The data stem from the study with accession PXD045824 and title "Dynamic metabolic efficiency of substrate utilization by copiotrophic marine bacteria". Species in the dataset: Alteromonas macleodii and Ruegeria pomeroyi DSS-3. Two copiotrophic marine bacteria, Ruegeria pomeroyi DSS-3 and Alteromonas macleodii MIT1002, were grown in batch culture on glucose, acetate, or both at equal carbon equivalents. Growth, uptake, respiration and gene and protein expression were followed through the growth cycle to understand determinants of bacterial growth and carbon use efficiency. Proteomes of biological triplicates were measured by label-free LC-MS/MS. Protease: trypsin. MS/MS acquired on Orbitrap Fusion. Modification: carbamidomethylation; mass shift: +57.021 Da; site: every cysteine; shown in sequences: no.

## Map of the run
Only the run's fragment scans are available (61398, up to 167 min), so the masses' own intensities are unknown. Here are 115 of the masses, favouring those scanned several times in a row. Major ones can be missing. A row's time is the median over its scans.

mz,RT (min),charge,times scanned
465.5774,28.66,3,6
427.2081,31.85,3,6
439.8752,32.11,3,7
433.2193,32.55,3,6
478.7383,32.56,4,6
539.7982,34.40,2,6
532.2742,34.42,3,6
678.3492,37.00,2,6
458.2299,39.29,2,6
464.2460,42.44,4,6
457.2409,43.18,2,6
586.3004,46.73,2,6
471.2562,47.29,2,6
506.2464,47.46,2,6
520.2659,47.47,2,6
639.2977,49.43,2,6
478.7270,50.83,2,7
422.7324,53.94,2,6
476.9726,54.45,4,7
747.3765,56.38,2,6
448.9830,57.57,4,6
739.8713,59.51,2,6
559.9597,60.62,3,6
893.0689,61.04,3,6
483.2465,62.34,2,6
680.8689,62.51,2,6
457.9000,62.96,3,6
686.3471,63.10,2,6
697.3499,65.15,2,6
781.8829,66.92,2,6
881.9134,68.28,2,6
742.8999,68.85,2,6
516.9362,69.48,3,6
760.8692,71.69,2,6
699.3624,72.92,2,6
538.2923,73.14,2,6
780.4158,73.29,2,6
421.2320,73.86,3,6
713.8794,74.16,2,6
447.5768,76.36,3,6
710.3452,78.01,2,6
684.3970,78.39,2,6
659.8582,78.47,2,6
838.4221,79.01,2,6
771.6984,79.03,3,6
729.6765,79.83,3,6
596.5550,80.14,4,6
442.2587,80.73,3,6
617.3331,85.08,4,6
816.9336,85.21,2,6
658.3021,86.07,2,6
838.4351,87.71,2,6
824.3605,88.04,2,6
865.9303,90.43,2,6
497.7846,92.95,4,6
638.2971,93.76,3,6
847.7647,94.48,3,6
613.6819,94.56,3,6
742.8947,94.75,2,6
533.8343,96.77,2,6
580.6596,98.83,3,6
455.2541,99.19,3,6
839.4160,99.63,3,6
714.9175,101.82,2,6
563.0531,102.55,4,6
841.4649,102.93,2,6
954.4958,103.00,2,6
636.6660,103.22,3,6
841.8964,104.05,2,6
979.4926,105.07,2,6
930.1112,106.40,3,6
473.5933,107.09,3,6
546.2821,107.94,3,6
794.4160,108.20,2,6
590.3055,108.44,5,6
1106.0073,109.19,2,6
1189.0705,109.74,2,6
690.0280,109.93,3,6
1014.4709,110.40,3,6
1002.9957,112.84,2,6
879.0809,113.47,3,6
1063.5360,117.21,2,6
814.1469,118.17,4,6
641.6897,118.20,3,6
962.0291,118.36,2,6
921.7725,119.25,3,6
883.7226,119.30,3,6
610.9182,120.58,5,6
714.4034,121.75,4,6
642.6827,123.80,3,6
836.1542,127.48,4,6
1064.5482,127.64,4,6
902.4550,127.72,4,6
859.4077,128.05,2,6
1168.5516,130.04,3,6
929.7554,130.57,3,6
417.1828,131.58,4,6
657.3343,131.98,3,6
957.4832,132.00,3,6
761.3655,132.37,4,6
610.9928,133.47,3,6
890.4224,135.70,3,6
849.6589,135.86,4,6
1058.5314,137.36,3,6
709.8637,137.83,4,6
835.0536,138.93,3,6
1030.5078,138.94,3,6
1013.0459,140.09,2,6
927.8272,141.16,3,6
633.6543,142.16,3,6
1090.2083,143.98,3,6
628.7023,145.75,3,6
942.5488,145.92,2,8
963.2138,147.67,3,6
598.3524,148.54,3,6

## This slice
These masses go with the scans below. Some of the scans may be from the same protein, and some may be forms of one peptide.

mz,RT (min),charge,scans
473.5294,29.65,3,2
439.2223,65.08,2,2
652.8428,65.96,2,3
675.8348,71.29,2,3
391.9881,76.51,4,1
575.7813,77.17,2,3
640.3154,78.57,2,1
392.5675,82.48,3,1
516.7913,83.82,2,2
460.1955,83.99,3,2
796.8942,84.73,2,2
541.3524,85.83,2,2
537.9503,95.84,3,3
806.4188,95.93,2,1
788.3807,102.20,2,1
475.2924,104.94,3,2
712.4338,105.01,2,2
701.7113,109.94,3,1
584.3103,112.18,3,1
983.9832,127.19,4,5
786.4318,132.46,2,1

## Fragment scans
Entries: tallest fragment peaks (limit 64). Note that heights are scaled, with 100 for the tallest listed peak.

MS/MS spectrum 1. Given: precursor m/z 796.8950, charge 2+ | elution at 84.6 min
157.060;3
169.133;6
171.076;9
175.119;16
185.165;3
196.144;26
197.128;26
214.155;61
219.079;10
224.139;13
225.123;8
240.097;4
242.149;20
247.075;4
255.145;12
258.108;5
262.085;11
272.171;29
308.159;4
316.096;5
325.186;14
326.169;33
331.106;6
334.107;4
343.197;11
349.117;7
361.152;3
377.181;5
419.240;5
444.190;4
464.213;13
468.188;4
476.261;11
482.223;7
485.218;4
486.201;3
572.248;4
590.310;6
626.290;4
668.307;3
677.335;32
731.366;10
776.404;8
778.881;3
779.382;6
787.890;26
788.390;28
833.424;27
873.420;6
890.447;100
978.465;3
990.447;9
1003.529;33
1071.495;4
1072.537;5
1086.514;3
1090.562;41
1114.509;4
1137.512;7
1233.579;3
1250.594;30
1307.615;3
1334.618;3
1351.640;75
Proposed peptide: QITCSLGGVSNGFPR
Confidence: 99%
Peak annotations:
y9 890.447
y13 1351.640
a2 214.155
y11 1090.562
b3-17 326.169
y10 1003.529
y6 677.335
y12 1250.594
y2 272.171
parent-18^2+i 788.390
y8 833.424
parent-18^2 787.890
b2 242.149
y1 175.119
b3-18 325.186
b2-18 224.139
y2-17 255.145
b3 343.197
TC internal 262.085
y4 476.261
y7 776.404
b2-17 225.123
TCS internal 349.117
TCS-18 internal 331.106
y9-17 873.420
y3 419.240
b5-18 572.248
b4-18 485.218
y13-17 1334.618
b4-17 486.201
CSL internal 361.152
Probably mixed in: DMSVQNRPWHFGSDGSSPIDR (3+, m/z 796.70): b2 247.075, b3 334.107, y7 731.366, y10 990.447, b9 1114.509, y11 1137.512

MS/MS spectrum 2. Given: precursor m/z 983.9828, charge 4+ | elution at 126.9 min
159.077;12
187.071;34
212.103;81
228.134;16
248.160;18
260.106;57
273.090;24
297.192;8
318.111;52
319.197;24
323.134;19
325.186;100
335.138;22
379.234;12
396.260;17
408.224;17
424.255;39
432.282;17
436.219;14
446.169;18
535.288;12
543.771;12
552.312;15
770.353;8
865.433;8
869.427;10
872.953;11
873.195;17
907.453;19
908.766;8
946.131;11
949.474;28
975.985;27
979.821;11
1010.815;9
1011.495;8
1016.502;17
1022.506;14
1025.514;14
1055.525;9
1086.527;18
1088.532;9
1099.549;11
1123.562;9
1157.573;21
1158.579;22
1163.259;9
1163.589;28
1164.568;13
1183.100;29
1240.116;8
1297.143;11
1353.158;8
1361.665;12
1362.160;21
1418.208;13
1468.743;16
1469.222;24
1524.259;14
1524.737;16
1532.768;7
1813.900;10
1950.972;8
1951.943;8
Proposed peptide: DAMQPNLVQTLENNPAFVHGGPFANIAHGCNSVIATK
Confidence: 99%
Peak annotations:
PNL internal 325.186
PN internal 212.103
MQ internal 260.106
b3 318.111
PNLV internal 424.255
b2 187.071
y23^2 1183.100
y9 949.474
y33^3+i 1163.589
y19^2 975.985
y3 319.197
y11+i 1158.579
y11 1157.573
y26^2+i 1362.160
y18^2 907.453
y2 248.160
b4 446.169
y10 1086.527
y20-18^2 1016.502
y4 432.282
y28^2 1468.743
NL internal 228.134
PNLVQ internal 552.312
y29-17^2 1524.259
y20^2 1025.514
y27^2 1418.208
a2 159.077
y10^2 543.771
y26^2 1361.665
y25^2 1297.143
b8 869.427
y18 1813.900
y33^3 1163.259
y19 1950.972
b7 770.353
y26-17^2 1353.158
y24^2 1240.116
y29^2 1532.768

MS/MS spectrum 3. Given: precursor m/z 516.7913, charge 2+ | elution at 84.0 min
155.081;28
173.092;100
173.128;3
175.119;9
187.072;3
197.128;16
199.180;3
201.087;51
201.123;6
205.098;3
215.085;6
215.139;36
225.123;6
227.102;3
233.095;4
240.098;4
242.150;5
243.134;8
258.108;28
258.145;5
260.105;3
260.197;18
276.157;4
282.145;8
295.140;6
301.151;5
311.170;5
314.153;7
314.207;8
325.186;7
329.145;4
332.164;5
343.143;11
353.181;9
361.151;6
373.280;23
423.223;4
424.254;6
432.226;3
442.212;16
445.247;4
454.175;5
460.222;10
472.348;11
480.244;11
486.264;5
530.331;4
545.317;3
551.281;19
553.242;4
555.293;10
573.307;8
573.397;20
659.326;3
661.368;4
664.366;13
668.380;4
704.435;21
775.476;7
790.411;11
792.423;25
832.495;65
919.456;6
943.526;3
Proposed peptide: AEGAMTVLLK
Confidence: 99%
Peak annotations:
a2 173.092
y8 832.495
b2 201.087
b3 258.108
y3 373.280
y6 704.435
y5 573.397
y2 260.197
y4 472.348
TVL internal 314.207
MTV-18 internal 314.153
y7 775.476
TV internal 201.123
GAMT internal 361.151
MT-18 internal 215.085
MTV internal 332.164
a4 301.151
MTVL internal 445.247
b3-18 240.098
b4 329.145
MT internal 233.095
y9-18 943.526
GAM internal 260.105
EG internal 187.072
TV-28 internal 173.128

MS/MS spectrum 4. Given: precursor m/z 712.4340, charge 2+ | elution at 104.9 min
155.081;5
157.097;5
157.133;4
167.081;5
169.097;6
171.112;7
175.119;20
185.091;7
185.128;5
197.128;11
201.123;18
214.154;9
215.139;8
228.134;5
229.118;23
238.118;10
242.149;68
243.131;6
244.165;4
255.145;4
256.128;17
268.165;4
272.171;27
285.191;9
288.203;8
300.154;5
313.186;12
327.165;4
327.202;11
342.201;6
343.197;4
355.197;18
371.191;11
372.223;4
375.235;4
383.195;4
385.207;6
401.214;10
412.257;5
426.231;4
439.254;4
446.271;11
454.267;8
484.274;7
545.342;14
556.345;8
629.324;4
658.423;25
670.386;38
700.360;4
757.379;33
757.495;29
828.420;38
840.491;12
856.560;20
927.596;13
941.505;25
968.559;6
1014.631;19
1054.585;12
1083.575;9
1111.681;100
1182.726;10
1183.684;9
Proposed peptide: AGIAPSAVVLVATVR
Confidence: 99%
Peak annotations:
y11 1111.681
b3 242.149
y7 757.495
y6 658.423
y8 856.560
y1 175.119
y10 1014.631
PSAV internal 355.197
TV internal 201.123
APS internal 256.128
y5 545.342
y9 927.596
b4 313.186
y4 446.271
y12 1182.726
APS-18 internal 238.118
a4 285.191
a3 214.154
PSAVV internal 454.267
y11^2 556.345
GI internal 171.112
PS internal 185.091
AP internal 169.097
IA internal 185.128
PS-28 internal 157.097
PS-18 internal 167.081
APSA internal 327.165
y3 375.235
IA-28 internal 157.133
Probably mixed in: AAVELLAGALDEPR (2+, m/z 712.89): y2 272.171, b4 371.191, y3 401.214, b5 484.274, y5 629.324, y6 700.360, y7 757.379, y8 828.420, y9 941.505, y10 1054.585

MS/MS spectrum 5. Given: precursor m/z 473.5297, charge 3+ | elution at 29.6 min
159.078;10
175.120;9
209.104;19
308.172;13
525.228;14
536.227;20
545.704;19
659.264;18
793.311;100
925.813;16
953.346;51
Proposed peptide: TGVAHCPCSNCR
Confidence: 99%
Peak annotations:
y6 793.311
y7 953.346
y4 536.227
AH internal 209.104
y8^2 545.704
y11^2 659.264
VAH internal 308.172
b2 159.078
y1 175.120

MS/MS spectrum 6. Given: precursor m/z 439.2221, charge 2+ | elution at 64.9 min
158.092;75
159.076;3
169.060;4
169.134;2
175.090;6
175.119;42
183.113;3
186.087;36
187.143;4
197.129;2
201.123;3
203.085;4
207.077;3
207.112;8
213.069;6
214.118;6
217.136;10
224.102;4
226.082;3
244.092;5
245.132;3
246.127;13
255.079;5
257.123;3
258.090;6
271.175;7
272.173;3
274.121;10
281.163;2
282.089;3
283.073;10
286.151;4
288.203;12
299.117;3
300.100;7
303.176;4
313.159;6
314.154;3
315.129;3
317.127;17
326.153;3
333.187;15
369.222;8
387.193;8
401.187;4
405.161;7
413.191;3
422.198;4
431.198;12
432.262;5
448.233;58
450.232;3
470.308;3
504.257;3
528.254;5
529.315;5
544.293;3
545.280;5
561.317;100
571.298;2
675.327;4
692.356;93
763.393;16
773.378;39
Proposed peptide: NAMICIR
Confidence: 99%
Peak annotations:
y4 561.317
y5 692.356
a2 158.092
y3 448.233
y1 175.119
b2 186.087
b3 317.127
y6 763.393
IC-28 internal 246.127
y2 288.203
IC internal 274.121
MI-28 internal 217.136
MIC internal 405.161
b3-17 300.100
y2-17 271.175
AM-28 internal 175.090
y5-17 675.327
b2-17 169.060
AM internal 203.085
y4-17 544.293
b3-18 299.117
MI internal 245.132
y4^2 281.163

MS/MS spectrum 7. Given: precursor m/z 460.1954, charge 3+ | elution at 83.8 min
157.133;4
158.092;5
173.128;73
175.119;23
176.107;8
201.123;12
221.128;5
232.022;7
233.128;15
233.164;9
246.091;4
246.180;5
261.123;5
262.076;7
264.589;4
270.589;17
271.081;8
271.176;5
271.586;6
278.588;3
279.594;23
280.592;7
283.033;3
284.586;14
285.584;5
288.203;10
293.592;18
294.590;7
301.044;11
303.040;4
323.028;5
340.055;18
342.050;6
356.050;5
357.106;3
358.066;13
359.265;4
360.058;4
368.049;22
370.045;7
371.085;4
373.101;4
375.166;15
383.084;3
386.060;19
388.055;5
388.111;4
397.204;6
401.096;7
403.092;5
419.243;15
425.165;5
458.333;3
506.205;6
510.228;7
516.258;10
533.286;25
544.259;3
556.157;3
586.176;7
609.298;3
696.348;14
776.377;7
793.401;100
Proposed peptide: none found

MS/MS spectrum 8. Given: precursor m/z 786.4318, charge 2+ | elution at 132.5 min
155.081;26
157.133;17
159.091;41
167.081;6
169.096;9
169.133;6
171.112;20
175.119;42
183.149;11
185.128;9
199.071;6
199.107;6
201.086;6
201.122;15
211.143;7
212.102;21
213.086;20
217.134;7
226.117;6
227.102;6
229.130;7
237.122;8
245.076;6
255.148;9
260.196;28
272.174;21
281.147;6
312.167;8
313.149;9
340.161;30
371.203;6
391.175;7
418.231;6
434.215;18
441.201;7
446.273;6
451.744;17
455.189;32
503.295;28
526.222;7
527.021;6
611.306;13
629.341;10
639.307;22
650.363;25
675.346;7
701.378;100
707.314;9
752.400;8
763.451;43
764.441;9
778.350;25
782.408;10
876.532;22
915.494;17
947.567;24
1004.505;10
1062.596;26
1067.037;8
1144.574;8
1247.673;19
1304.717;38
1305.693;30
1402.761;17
Proposed peptide: AVPGGQDALLFGWLK
Confidence: 99%
Peak annotations:
y13^2 701.378
y6 763.451
Imm-W 159.091
PGGQD internal 455.189
PGGQ internal 340.161
y4 503.295
y2 260.196
y9 1062.596
y5 650.363
y8 947.567
y7 876.532
PGG internal 212.102
b2 171.112
y11 1247.673
FGW internal 391.175
PGGQDA internal 526.222
y3 446.273

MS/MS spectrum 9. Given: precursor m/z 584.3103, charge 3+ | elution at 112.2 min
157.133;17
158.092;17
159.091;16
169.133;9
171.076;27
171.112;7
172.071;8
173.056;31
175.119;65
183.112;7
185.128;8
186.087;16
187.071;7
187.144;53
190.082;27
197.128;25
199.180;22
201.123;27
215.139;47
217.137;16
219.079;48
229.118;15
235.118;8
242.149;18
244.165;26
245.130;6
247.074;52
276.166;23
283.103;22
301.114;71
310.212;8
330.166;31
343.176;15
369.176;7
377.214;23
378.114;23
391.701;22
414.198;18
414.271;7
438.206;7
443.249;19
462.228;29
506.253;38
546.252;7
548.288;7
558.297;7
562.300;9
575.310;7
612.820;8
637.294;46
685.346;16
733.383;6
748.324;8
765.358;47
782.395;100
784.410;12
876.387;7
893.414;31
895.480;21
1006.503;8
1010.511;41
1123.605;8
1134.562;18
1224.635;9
Proposed peptide: DGQIITIDLPHMIER
Confidence: 99%
Peak annotations:
y6 782.395
b3 301.114
y1 175.119
y8 1010.511
b2 173.056
TID internal 330.166
y6^2 391.701
b3-18 283.103
y7 895.480
ITID internal 443.249
b4 414.198
y1-17 158.092
y5 685.346
y5^2 343.176
y10 1224.635
y9^2 562.300
y10^2 612.820
y4 548.288
Probably mixed in: DMMLQGALQQMETTR (3+, m/z 584.94): b2 247.074, y2 276.166, y3 377.214, b3 378.114, y4 506.253, y5 637.294, y6 765.358, y7 893.414, y8 1006.503, y10 1134.562

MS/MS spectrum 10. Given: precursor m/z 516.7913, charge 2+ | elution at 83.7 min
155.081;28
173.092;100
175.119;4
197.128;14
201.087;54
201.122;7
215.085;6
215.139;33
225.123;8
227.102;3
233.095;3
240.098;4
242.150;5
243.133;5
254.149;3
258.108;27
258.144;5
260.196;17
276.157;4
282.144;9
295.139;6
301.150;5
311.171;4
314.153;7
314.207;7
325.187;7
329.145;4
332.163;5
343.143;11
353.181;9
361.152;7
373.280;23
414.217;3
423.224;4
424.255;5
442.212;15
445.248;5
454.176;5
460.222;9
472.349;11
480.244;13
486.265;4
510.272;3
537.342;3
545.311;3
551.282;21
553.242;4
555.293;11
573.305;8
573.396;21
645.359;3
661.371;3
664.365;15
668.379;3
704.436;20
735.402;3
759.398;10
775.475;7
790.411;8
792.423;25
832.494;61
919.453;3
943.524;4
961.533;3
Same precursor as scan 3 and at about the same time. Shared peaks include that scan's b4, y2, y3, y4, y5, y6, y7 and y8.
Proposed peptide: AEGAMTVLLK
Confidence: 99%
Peak annotations:
a2 173.092
y8 832.494
b2 201.087
b3 258.108
y3 373.280
y5 573.396
y6 704.436
y2 260.196
y4 472.349
TVL internal 314.207
MTV-18 internal 314.153
TV internal 201.122
y7 775.475
GAMT internal 361.152
MT-18 internal 215.085
MTV internal 332.163
MTVL internal 445.248
a4 301.150
b3-18 240.098
b4 329.145
y9-18 943.524
y9 961.533
MT internal 233.095

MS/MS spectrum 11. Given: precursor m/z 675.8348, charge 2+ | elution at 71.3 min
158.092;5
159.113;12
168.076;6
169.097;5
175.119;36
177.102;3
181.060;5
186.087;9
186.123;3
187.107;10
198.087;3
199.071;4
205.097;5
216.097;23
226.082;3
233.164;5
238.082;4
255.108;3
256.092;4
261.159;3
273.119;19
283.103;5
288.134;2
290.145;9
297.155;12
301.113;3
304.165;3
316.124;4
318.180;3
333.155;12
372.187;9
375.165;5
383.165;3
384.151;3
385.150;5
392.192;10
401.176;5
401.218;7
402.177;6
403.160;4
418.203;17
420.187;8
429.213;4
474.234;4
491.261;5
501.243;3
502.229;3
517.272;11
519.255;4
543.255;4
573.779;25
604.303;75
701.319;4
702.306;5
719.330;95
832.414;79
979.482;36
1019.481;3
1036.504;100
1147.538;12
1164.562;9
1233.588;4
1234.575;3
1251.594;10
Proposed peptide: VSQGFIDSVQDR
Confidence: 99%
Peak annotations:
y9 1036.504
y6 719.330
y7 832.414
y5 604.303
y1 175.119
y8 979.482
y10-18^2 573.779
SQ internal 216.097
y2-17 273.119
y3 418.203
QGF internal 333.155
y10-17 1147.538
a2 159.113
b3-18 297.155
y4 517.272
b2 187.107
y11 1251.594
y2 290.145
QG internal 186.087
b4 372.187
y10 1164.562
SQGF internal 420.187
a5 491.261
y3-17 401.176
b2-18 169.097
FI-28 internal 233.164
GF internal 205.097
y6-17 702.306
y1-17 158.092
y6-18 701.319
b5 519.255
y11-18 1233.588
SQ-18 internal 198.087
GFI internal 318.180
y9-17 1019.481
b5-18 501.243
b5-17 502.229
GF-28 internal 177.102
y11-17 1234.575
FI internal 261.159

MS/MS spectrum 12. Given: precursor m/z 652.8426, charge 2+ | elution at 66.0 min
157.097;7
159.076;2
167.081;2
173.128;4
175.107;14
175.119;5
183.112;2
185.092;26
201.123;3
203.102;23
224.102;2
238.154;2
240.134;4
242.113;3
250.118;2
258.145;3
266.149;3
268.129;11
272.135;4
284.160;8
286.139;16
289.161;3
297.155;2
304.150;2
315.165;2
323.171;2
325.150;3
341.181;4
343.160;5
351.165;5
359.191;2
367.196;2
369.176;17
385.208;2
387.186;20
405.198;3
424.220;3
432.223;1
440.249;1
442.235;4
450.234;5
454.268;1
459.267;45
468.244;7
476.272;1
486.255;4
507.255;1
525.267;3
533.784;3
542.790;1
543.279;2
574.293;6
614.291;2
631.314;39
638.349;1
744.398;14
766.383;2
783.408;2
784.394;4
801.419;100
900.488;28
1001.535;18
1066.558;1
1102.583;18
Proposed peptide: TTTTVGLGDGLNR
Confidence: 99%
Peak annotations:
y8 801.419
y4 459.267
y6 631.314
y9 900.488
b2-18 185.092
b2 203.102
b4-18 387.186
y10 1001.535
y11 1102.583
b3-18 286.139
y7 744.398
a2 175.107
VG internal 157.097
y5 574.293
GLGD internal 343.160
y1 175.119
y8-17 784.394
TVG-18 internal 240.134
y4-17 442.235
b5-18 486.255
y2-17 272.135
TV-28 internal 173.128
y2 289.161
b4 405.198
TV internal 201.123
TVG internal 258.145
TTVG internal 359.191
y6-17 614.291
b6-18 543.279
y8-18 783.408
TV-18 internal 183.112
b3 304.150
y11-18^2 542.790

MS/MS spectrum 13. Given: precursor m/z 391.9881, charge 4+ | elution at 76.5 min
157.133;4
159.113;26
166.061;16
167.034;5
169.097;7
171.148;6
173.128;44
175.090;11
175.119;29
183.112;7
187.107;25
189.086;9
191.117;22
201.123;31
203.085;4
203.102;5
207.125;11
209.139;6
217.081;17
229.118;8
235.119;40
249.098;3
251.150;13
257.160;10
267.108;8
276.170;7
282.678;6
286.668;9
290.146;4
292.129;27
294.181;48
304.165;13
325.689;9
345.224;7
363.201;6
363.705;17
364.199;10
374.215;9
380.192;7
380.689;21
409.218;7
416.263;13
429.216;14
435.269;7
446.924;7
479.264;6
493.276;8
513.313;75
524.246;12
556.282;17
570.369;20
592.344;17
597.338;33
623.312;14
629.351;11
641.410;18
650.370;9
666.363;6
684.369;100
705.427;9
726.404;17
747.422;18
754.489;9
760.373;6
Proposed peptide: LLHEVILPHPAVAR
Confidence: 99%
Peak annotations:
y5 513.313
y1 175.119
y7 747.422
b5 592.344
y4 416.263
y5^2 257.160
y7^2 374.215
b6 705.427
y6 650.370
y6^2 325.689
b4 493.276
y12^3 446.924
LHE internal 380.192
y3 345.224

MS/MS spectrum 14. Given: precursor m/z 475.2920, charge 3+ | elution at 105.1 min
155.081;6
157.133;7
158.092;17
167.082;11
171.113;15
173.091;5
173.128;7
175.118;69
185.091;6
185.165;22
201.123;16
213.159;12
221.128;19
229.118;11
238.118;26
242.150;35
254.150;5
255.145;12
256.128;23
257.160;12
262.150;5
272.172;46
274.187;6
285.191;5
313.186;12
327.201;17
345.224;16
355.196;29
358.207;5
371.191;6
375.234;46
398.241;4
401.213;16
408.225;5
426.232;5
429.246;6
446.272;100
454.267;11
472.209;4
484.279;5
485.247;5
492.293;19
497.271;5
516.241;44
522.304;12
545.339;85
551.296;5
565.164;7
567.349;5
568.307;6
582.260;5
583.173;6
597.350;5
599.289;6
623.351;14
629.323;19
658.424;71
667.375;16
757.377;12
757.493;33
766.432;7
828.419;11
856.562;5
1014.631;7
The same neutral mass as scan 4, at another charge and at about the same time. Shared peaks include that scan's y1, y3, y4, y5, y6, y7, y8 and y10.
Proposed peptide: AGIAPSAVVLVATVR
Confidence: 99%
Peak annotations:
y4 446.272
y5 545.339
y6 658.424
y1 175.118
y3 375.234
b3 242.150
y7 757.493
PSAV internal 355.196
APS-18 internal 238.118
APS internal 256.128
VL-28 internal 185.165
y1-17 158.092
b8 667.375
TV internal 201.123
GI internal 171.113
b4 313.186
VL internal 213.159
y2-17 257.160
PSAVV internal 454.267
PS-18 internal 167.082
y10 1014.631
TV-28 internal 173.128
AT-18 internal 155.081
y2 274.187
b7 568.307
PS internal 185.091
y4-17 429.246
AT internal 173.091
PSAVVL internal 567.349
y3-17 358.207
a4 285.191
y8 856.562
b6 497.271
Probably mixed in: AAVELLAGALDEPR (3+, m/z 475.60): y2 272.172, b4 371.191, y3 401.213, b5 484.279, y4 516.241, y5 629.323, y7 757.377, y8 828.419

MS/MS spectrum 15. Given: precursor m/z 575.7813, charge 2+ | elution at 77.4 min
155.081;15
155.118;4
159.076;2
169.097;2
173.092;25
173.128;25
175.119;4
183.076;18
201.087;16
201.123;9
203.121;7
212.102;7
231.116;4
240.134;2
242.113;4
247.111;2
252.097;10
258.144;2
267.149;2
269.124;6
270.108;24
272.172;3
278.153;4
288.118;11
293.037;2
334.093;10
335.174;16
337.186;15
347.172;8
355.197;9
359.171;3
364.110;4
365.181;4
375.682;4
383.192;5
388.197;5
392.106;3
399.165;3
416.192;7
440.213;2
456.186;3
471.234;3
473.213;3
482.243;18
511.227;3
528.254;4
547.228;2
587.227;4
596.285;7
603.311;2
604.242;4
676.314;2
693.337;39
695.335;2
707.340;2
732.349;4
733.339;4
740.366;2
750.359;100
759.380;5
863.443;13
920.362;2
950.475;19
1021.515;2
Proposed peptide: EASLGPNFGMK
Confidence: 99%
Peak annotations:
y7 750.359
y6 693.337
a2 173.092
SL-28 internal 173.128
b3-18 270.108
y9 950.475
b2-18 183.076
y4 482.243
y3 335.174
b2 201.087
GP internal 155.081
y8 863.443
b3 288.118
SLGP internal 355.197
SL internal 201.123
y6^2 347.172
y5 596.285
PN internal 212.102
GPNF internal 416.192
GPN internal 269.124
b4-18 383.192
y7^2 375.682
y2 278.153
y7-17 733.339
PNF internal 359.171
y6-17 676.314
b5-18 440.213
SLG-18 internal 240.134
AS internal 159.076
SLG internal 258.144
y10 1021.515

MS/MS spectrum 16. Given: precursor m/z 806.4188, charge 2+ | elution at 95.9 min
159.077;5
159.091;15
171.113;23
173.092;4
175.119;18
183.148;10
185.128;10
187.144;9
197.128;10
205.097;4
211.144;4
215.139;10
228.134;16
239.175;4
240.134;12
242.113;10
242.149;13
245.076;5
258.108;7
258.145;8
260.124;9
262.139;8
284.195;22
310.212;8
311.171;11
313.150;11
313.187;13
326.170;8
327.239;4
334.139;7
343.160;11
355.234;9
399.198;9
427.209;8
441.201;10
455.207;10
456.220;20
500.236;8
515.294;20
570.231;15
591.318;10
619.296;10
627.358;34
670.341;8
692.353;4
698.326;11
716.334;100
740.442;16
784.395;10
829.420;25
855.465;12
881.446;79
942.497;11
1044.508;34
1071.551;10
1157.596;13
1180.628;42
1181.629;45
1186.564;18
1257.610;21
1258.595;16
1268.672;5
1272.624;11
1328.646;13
Proposed peptide: LGIAADELLPYGHDK
Confidence: 99%
Peak annotations:
y6 716.334
y7 829.420
b2 171.113
b3 284.195
y11 1257.610
y4 456.220
y10 1186.564
PYGHD internal 570.231
GIA internal 242.149
y12 1328.646
GIAA internal 313.187
y8 942.497
y6-18 698.326
y9 1071.551
y3 399.198
b4 355.234
y2 262.139
b7 670.341
AAD internal 258.108
a4 327.239
Probably mixed in: GGIIDIYPPGDSGPVR (2+, m/z 806.92): y1 175.119, b3 228.134, y5 515.294, y8 784.395, y9 881.446, y10 1044.508, y11 1157.596, y12 1272.624

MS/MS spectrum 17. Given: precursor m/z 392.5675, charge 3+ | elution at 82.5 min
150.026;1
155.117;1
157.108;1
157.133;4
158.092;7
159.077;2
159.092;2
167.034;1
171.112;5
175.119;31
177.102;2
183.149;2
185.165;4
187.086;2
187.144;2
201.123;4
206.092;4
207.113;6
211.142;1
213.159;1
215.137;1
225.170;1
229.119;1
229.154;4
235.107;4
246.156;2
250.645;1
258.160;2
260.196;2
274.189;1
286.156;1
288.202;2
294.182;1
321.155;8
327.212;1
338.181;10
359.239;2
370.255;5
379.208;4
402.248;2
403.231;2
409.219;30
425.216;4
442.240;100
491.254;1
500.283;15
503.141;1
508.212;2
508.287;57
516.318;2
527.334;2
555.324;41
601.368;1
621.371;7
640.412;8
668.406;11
Proposed peptide: RLGDIIVAYR
Confidence: 99%
Peak annotations:
b4 442.240
y4 508.287
b5 555.324
y1 175.119
y3 409.219
b6 668.406
y2 338.181
a6 640.412
y2-17 321.155
y1-17 158.092
y5 621.371
AY-28 internal 207.113
LG internal 171.112
b4-17 425.216
IV-28 internal 185.165
AY internal 235.107
DI-28 internal 201.123
b3 327.212
y1-18 157.108
DI internal 229.119
IV internal 213.159

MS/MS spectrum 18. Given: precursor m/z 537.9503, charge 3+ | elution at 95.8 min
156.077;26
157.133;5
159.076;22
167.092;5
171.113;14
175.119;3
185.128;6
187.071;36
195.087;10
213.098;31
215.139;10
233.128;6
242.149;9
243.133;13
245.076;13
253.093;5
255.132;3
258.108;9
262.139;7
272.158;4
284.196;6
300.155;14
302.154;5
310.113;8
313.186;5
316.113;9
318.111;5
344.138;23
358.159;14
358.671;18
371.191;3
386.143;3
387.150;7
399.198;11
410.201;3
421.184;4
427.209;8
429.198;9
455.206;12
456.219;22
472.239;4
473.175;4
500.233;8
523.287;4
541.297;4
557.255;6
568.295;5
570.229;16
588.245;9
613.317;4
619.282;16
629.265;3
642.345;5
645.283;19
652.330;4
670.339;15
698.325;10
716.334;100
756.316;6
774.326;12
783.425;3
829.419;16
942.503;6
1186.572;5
Same neutral mass as scan 16, in a different charge state and at about the same time. The peaks in common include that scan's b7, y2, y3, y4, y6, y7, y8 and y10.
Proposed peptide: LGIAADELLPYGHDK
Confidence: 99%
Peak annotations:
y6 716.334
y4 456.219
y6^2 358.671
y5 619.282
PYGHD internal 570.229
y7 829.419
b7 670.339
b2 171.113
DEL internal 358.159
PYGH internal 455.206
y3 399.198
y6-18 698.325
ADEL internal 429.198
ADE internal 316.113
GIA internal 242.149
AAD internal 258.108
GHD internal 310.113
y2 262.139
AADE internal 387.150
b3 284.196
y8 942.503
y10 1186.572
GIAA internal 313.186
a7 642.345
YGHD internal 473.175
b7-18 652.330
b6 541.297
b6-18 523.287
b8 783.425
IAAD internal 371.191

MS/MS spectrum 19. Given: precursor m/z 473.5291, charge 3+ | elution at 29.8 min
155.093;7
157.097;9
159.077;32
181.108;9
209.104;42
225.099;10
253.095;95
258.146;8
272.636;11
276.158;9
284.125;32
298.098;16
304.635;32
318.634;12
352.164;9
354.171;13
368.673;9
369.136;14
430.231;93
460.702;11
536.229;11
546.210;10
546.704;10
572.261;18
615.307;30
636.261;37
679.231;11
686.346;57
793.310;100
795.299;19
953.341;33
Same precursor as scan 5 and at about the same time. Shared peaks include scan 5's b2, y4, y6 and y7.
Proposed peptide: TGVAHCPCSNCR
Confidence: 99%
Peak annotations:
y6 793.310
y7 953.341
b6-18^2 304.635
b2 159.077
AHC internal 369.136
y4 536.229
y5-17 679.231
y3^2 225.099
b3 258.146
Probably mixed in: DHVM[Oxidation]HVANAPGEK (3+, m/z 474.23): b2 253.095, y2 276.158, b3 352.164, y4 430.231, y6 615.307, b5 636.261, y7 686.346

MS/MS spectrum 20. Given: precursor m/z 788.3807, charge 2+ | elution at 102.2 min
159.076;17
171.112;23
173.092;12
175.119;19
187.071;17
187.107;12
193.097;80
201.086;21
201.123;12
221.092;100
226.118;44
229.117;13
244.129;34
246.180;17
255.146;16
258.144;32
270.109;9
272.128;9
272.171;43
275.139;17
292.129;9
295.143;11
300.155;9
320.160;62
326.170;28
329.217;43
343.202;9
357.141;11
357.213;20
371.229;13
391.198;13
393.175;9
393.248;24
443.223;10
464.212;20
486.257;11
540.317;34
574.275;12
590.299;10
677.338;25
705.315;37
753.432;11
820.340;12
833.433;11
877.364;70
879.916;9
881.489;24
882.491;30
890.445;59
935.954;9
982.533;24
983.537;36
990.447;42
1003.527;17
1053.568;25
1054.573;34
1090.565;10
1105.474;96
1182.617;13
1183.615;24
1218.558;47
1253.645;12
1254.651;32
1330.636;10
Against scan 1, this peptide measures about 17.03 Da lighter. The peaks in common include that scan's y1, y2, y6, y8, y9, y10 and y11. Shifted by that mass: that scan's b3 to 326.170.
Proposed peptide: [Gln->pyro-Glu]-QITCSLGGVSNGFPR
Confidence: 90%
Peak annotations:
y9 890.445
y2 272.171
b3 326.170
y6 677.338
y1 175.119
y10 1003.527
y2-17 255.146
y8 833.433
y11 1090.565
y5 590.299
Probably mixed in: VSGLIDLGDMCAAPR (2+, m/z 787.89): b2 187.107, b3 244.129, b4 357.213, y5 574.275, y6 705.315, y7 820.340, y8 877.364, y9 990.447, y10 1105.474, y11 1218.558

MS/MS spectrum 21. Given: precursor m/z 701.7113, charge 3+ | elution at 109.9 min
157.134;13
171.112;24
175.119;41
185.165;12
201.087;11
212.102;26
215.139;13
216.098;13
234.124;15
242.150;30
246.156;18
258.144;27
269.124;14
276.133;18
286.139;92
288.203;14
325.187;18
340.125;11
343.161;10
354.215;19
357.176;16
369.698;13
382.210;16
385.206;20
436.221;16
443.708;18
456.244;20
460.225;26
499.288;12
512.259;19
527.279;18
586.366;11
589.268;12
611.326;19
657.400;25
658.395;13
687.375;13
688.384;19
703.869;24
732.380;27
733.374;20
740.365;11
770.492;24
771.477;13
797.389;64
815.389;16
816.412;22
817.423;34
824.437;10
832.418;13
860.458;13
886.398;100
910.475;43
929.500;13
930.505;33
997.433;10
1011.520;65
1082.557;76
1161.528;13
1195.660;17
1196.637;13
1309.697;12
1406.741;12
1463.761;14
Proposed peptide: DGIVAAIGPNLATLGEVHEAR
Confidence: 99%
Peak annotations:
b3 286.139
y10 1082.557
y9 1011.520
y7 797.389
y8 910.475
y1 175.119
VAA internal 242.150
y14^2 732.380
a3 258.144
PN internal 212.102
y13^2 703.869
GI internal 171.112
b4 385.206
b5 456.244
y5 611.326
y4 512.259
y2 246.156
b6 527.279
PNL internal 325.187
y11 1195.660
IGPN internal 382.210
GPN internal 269.124
y14 1463.761
b19^2 929.500
TL internal 215.139
a6 499.288
y12 1309.697
y13 1406.741
EA internal 201.087
y6 740.365
y16^2 824.437

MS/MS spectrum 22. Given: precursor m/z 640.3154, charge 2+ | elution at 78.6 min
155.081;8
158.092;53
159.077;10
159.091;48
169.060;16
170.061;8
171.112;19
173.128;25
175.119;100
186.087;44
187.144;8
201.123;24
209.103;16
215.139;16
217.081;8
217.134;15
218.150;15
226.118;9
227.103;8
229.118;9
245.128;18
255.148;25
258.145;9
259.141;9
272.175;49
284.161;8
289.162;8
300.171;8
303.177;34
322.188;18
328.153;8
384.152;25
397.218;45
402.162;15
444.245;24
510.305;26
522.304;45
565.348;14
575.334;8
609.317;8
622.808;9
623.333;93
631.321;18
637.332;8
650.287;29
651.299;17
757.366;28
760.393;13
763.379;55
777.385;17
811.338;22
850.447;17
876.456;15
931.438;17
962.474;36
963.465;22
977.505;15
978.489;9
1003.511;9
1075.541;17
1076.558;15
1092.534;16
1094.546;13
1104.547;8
Proposed peptide: NADTILTMDAGR selected as M+2
Confidence: 99%
Peak annotations:
y1 175.119
y7 763.379
a2 158.092
b2 186.087
y3 303.177
y6 650.287
b4-18 384.152
y10 1092.534
b2-17 169.060
b4 402.162
y8 876.456
y9 977.505

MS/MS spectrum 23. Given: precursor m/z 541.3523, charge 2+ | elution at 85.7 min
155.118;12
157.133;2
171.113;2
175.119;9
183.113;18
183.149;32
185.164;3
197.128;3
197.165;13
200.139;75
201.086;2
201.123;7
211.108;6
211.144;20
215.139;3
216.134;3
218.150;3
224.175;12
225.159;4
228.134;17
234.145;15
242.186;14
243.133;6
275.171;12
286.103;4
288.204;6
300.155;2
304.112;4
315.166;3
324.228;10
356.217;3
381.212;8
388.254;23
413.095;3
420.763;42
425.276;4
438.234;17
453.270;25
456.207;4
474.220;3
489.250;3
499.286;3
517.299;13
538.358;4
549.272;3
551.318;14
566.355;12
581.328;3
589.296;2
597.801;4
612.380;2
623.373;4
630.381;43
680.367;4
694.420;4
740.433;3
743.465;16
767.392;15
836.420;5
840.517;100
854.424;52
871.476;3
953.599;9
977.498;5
Proposed peptide: KLPILEIGAK
Confidence: 99%
Peak annotations:
y8 840.517
y2-18 200.139
y6 630.381
y8^2 420.763
PILE internal 453.270
y4 388.254
y7 743.465
b2 242.186
y5 517.299
PILEI internal 566.355
b2-18 224.175
y3 275.171
LPI internal 324.228
y9 953.599
y2-17 201.123
b2-17 225.159
PILEIG internal 623.373
ILE internal 356.217
y2 218.150
y5-18 499.286
EIG internal 300.155
Probably mixed in: NLSSELGFSK (2+, m/z 541.28): b2 228.134, y2 234.145, b3 315.166, y3 381.212, y4 438.234, y5 551.318, y7 767.392, y8 854.424

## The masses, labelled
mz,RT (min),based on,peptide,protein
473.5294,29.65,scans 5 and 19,TGVAHCPCSNCR,"Hydroxydechloroatrazine ethylaminohydrolase, putative (Q5LP91)"
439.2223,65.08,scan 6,NAMICIR,fhs1
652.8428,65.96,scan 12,TTTTVGLGDGLNR,fhs1
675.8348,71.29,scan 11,VSQGFIDSVQDR,fhs1
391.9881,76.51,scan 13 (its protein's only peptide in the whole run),LLHEVILPHPAVAR,"Transcriptional regulator, AsnC family (Q5LTI9) (rests on one peptide)"
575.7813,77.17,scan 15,EASLGPNFGMK,fhs1
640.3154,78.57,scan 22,NADTILTMDAGR selected as M+2,"Hydroxydechloroatrazine ethylaminohydrolase, putative (Q5LP91)"
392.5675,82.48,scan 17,RLGDIIVAYR,fhs1
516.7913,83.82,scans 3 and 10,AEGAMTVLLK,fhs1
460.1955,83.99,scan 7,no label,-
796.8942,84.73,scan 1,QITCSLGGVSNGFPR,fhs1
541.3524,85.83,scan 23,KLPILEIGAK,fhs1
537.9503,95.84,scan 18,LGIAADELLPYGHDK,fhs1
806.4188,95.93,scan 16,LGIAADELLPYGHDK,fhs1
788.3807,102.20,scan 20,[Gln->pyro-Glu]-QITCSLGGVSNGFPR,fhs1
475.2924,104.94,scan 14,AGIAPSAVVLVATVR,fhs1
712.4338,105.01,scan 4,AGIAPSAVVLVATVR,fhs1
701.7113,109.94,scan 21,DGIVAAIGPNLATLGEVHEAR,"Hydroxydechloroatrazine ethylaminohydrolase, putative (Q5LP91)"
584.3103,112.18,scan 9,DGQIITIDLPHMIER,"Hydroxydechloroatrazine ethylaminohydrolase, putative (Q5LP91)"
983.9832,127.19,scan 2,DAMQPNLVQTLENNPAFVHGGPFANIAHGCNSVIATK,fhs1
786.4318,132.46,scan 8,AVPGGQDALLFGWLK,"Hydroxydechloroatrazine ethylaminohydrolase, putative (Q5LP91)"

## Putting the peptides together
- Scans 1, 2, 3, 4, 6, 10, 11, 12, 14, 15, 16, 17, 18, 20 and 23: 11 peptides of Formate--tetrahydrofolate ligase (fhs1, Q5LNV0). These scans cover residues 15-39, 42-53, 74-86, 90-107, 178-192, 220-229, 242-288 and 320-334 of its 558 residues.
- Scans 5, 8, 9, 19, 21 and 22: 5 peptides of Hydroxydechloroatrazine ethylaminohydrolase, putative (SPO2957, Q5LP91). These scans cover residues 8-19, 31-51, 73-87, 283-294 and 420-434 of its 444 residues.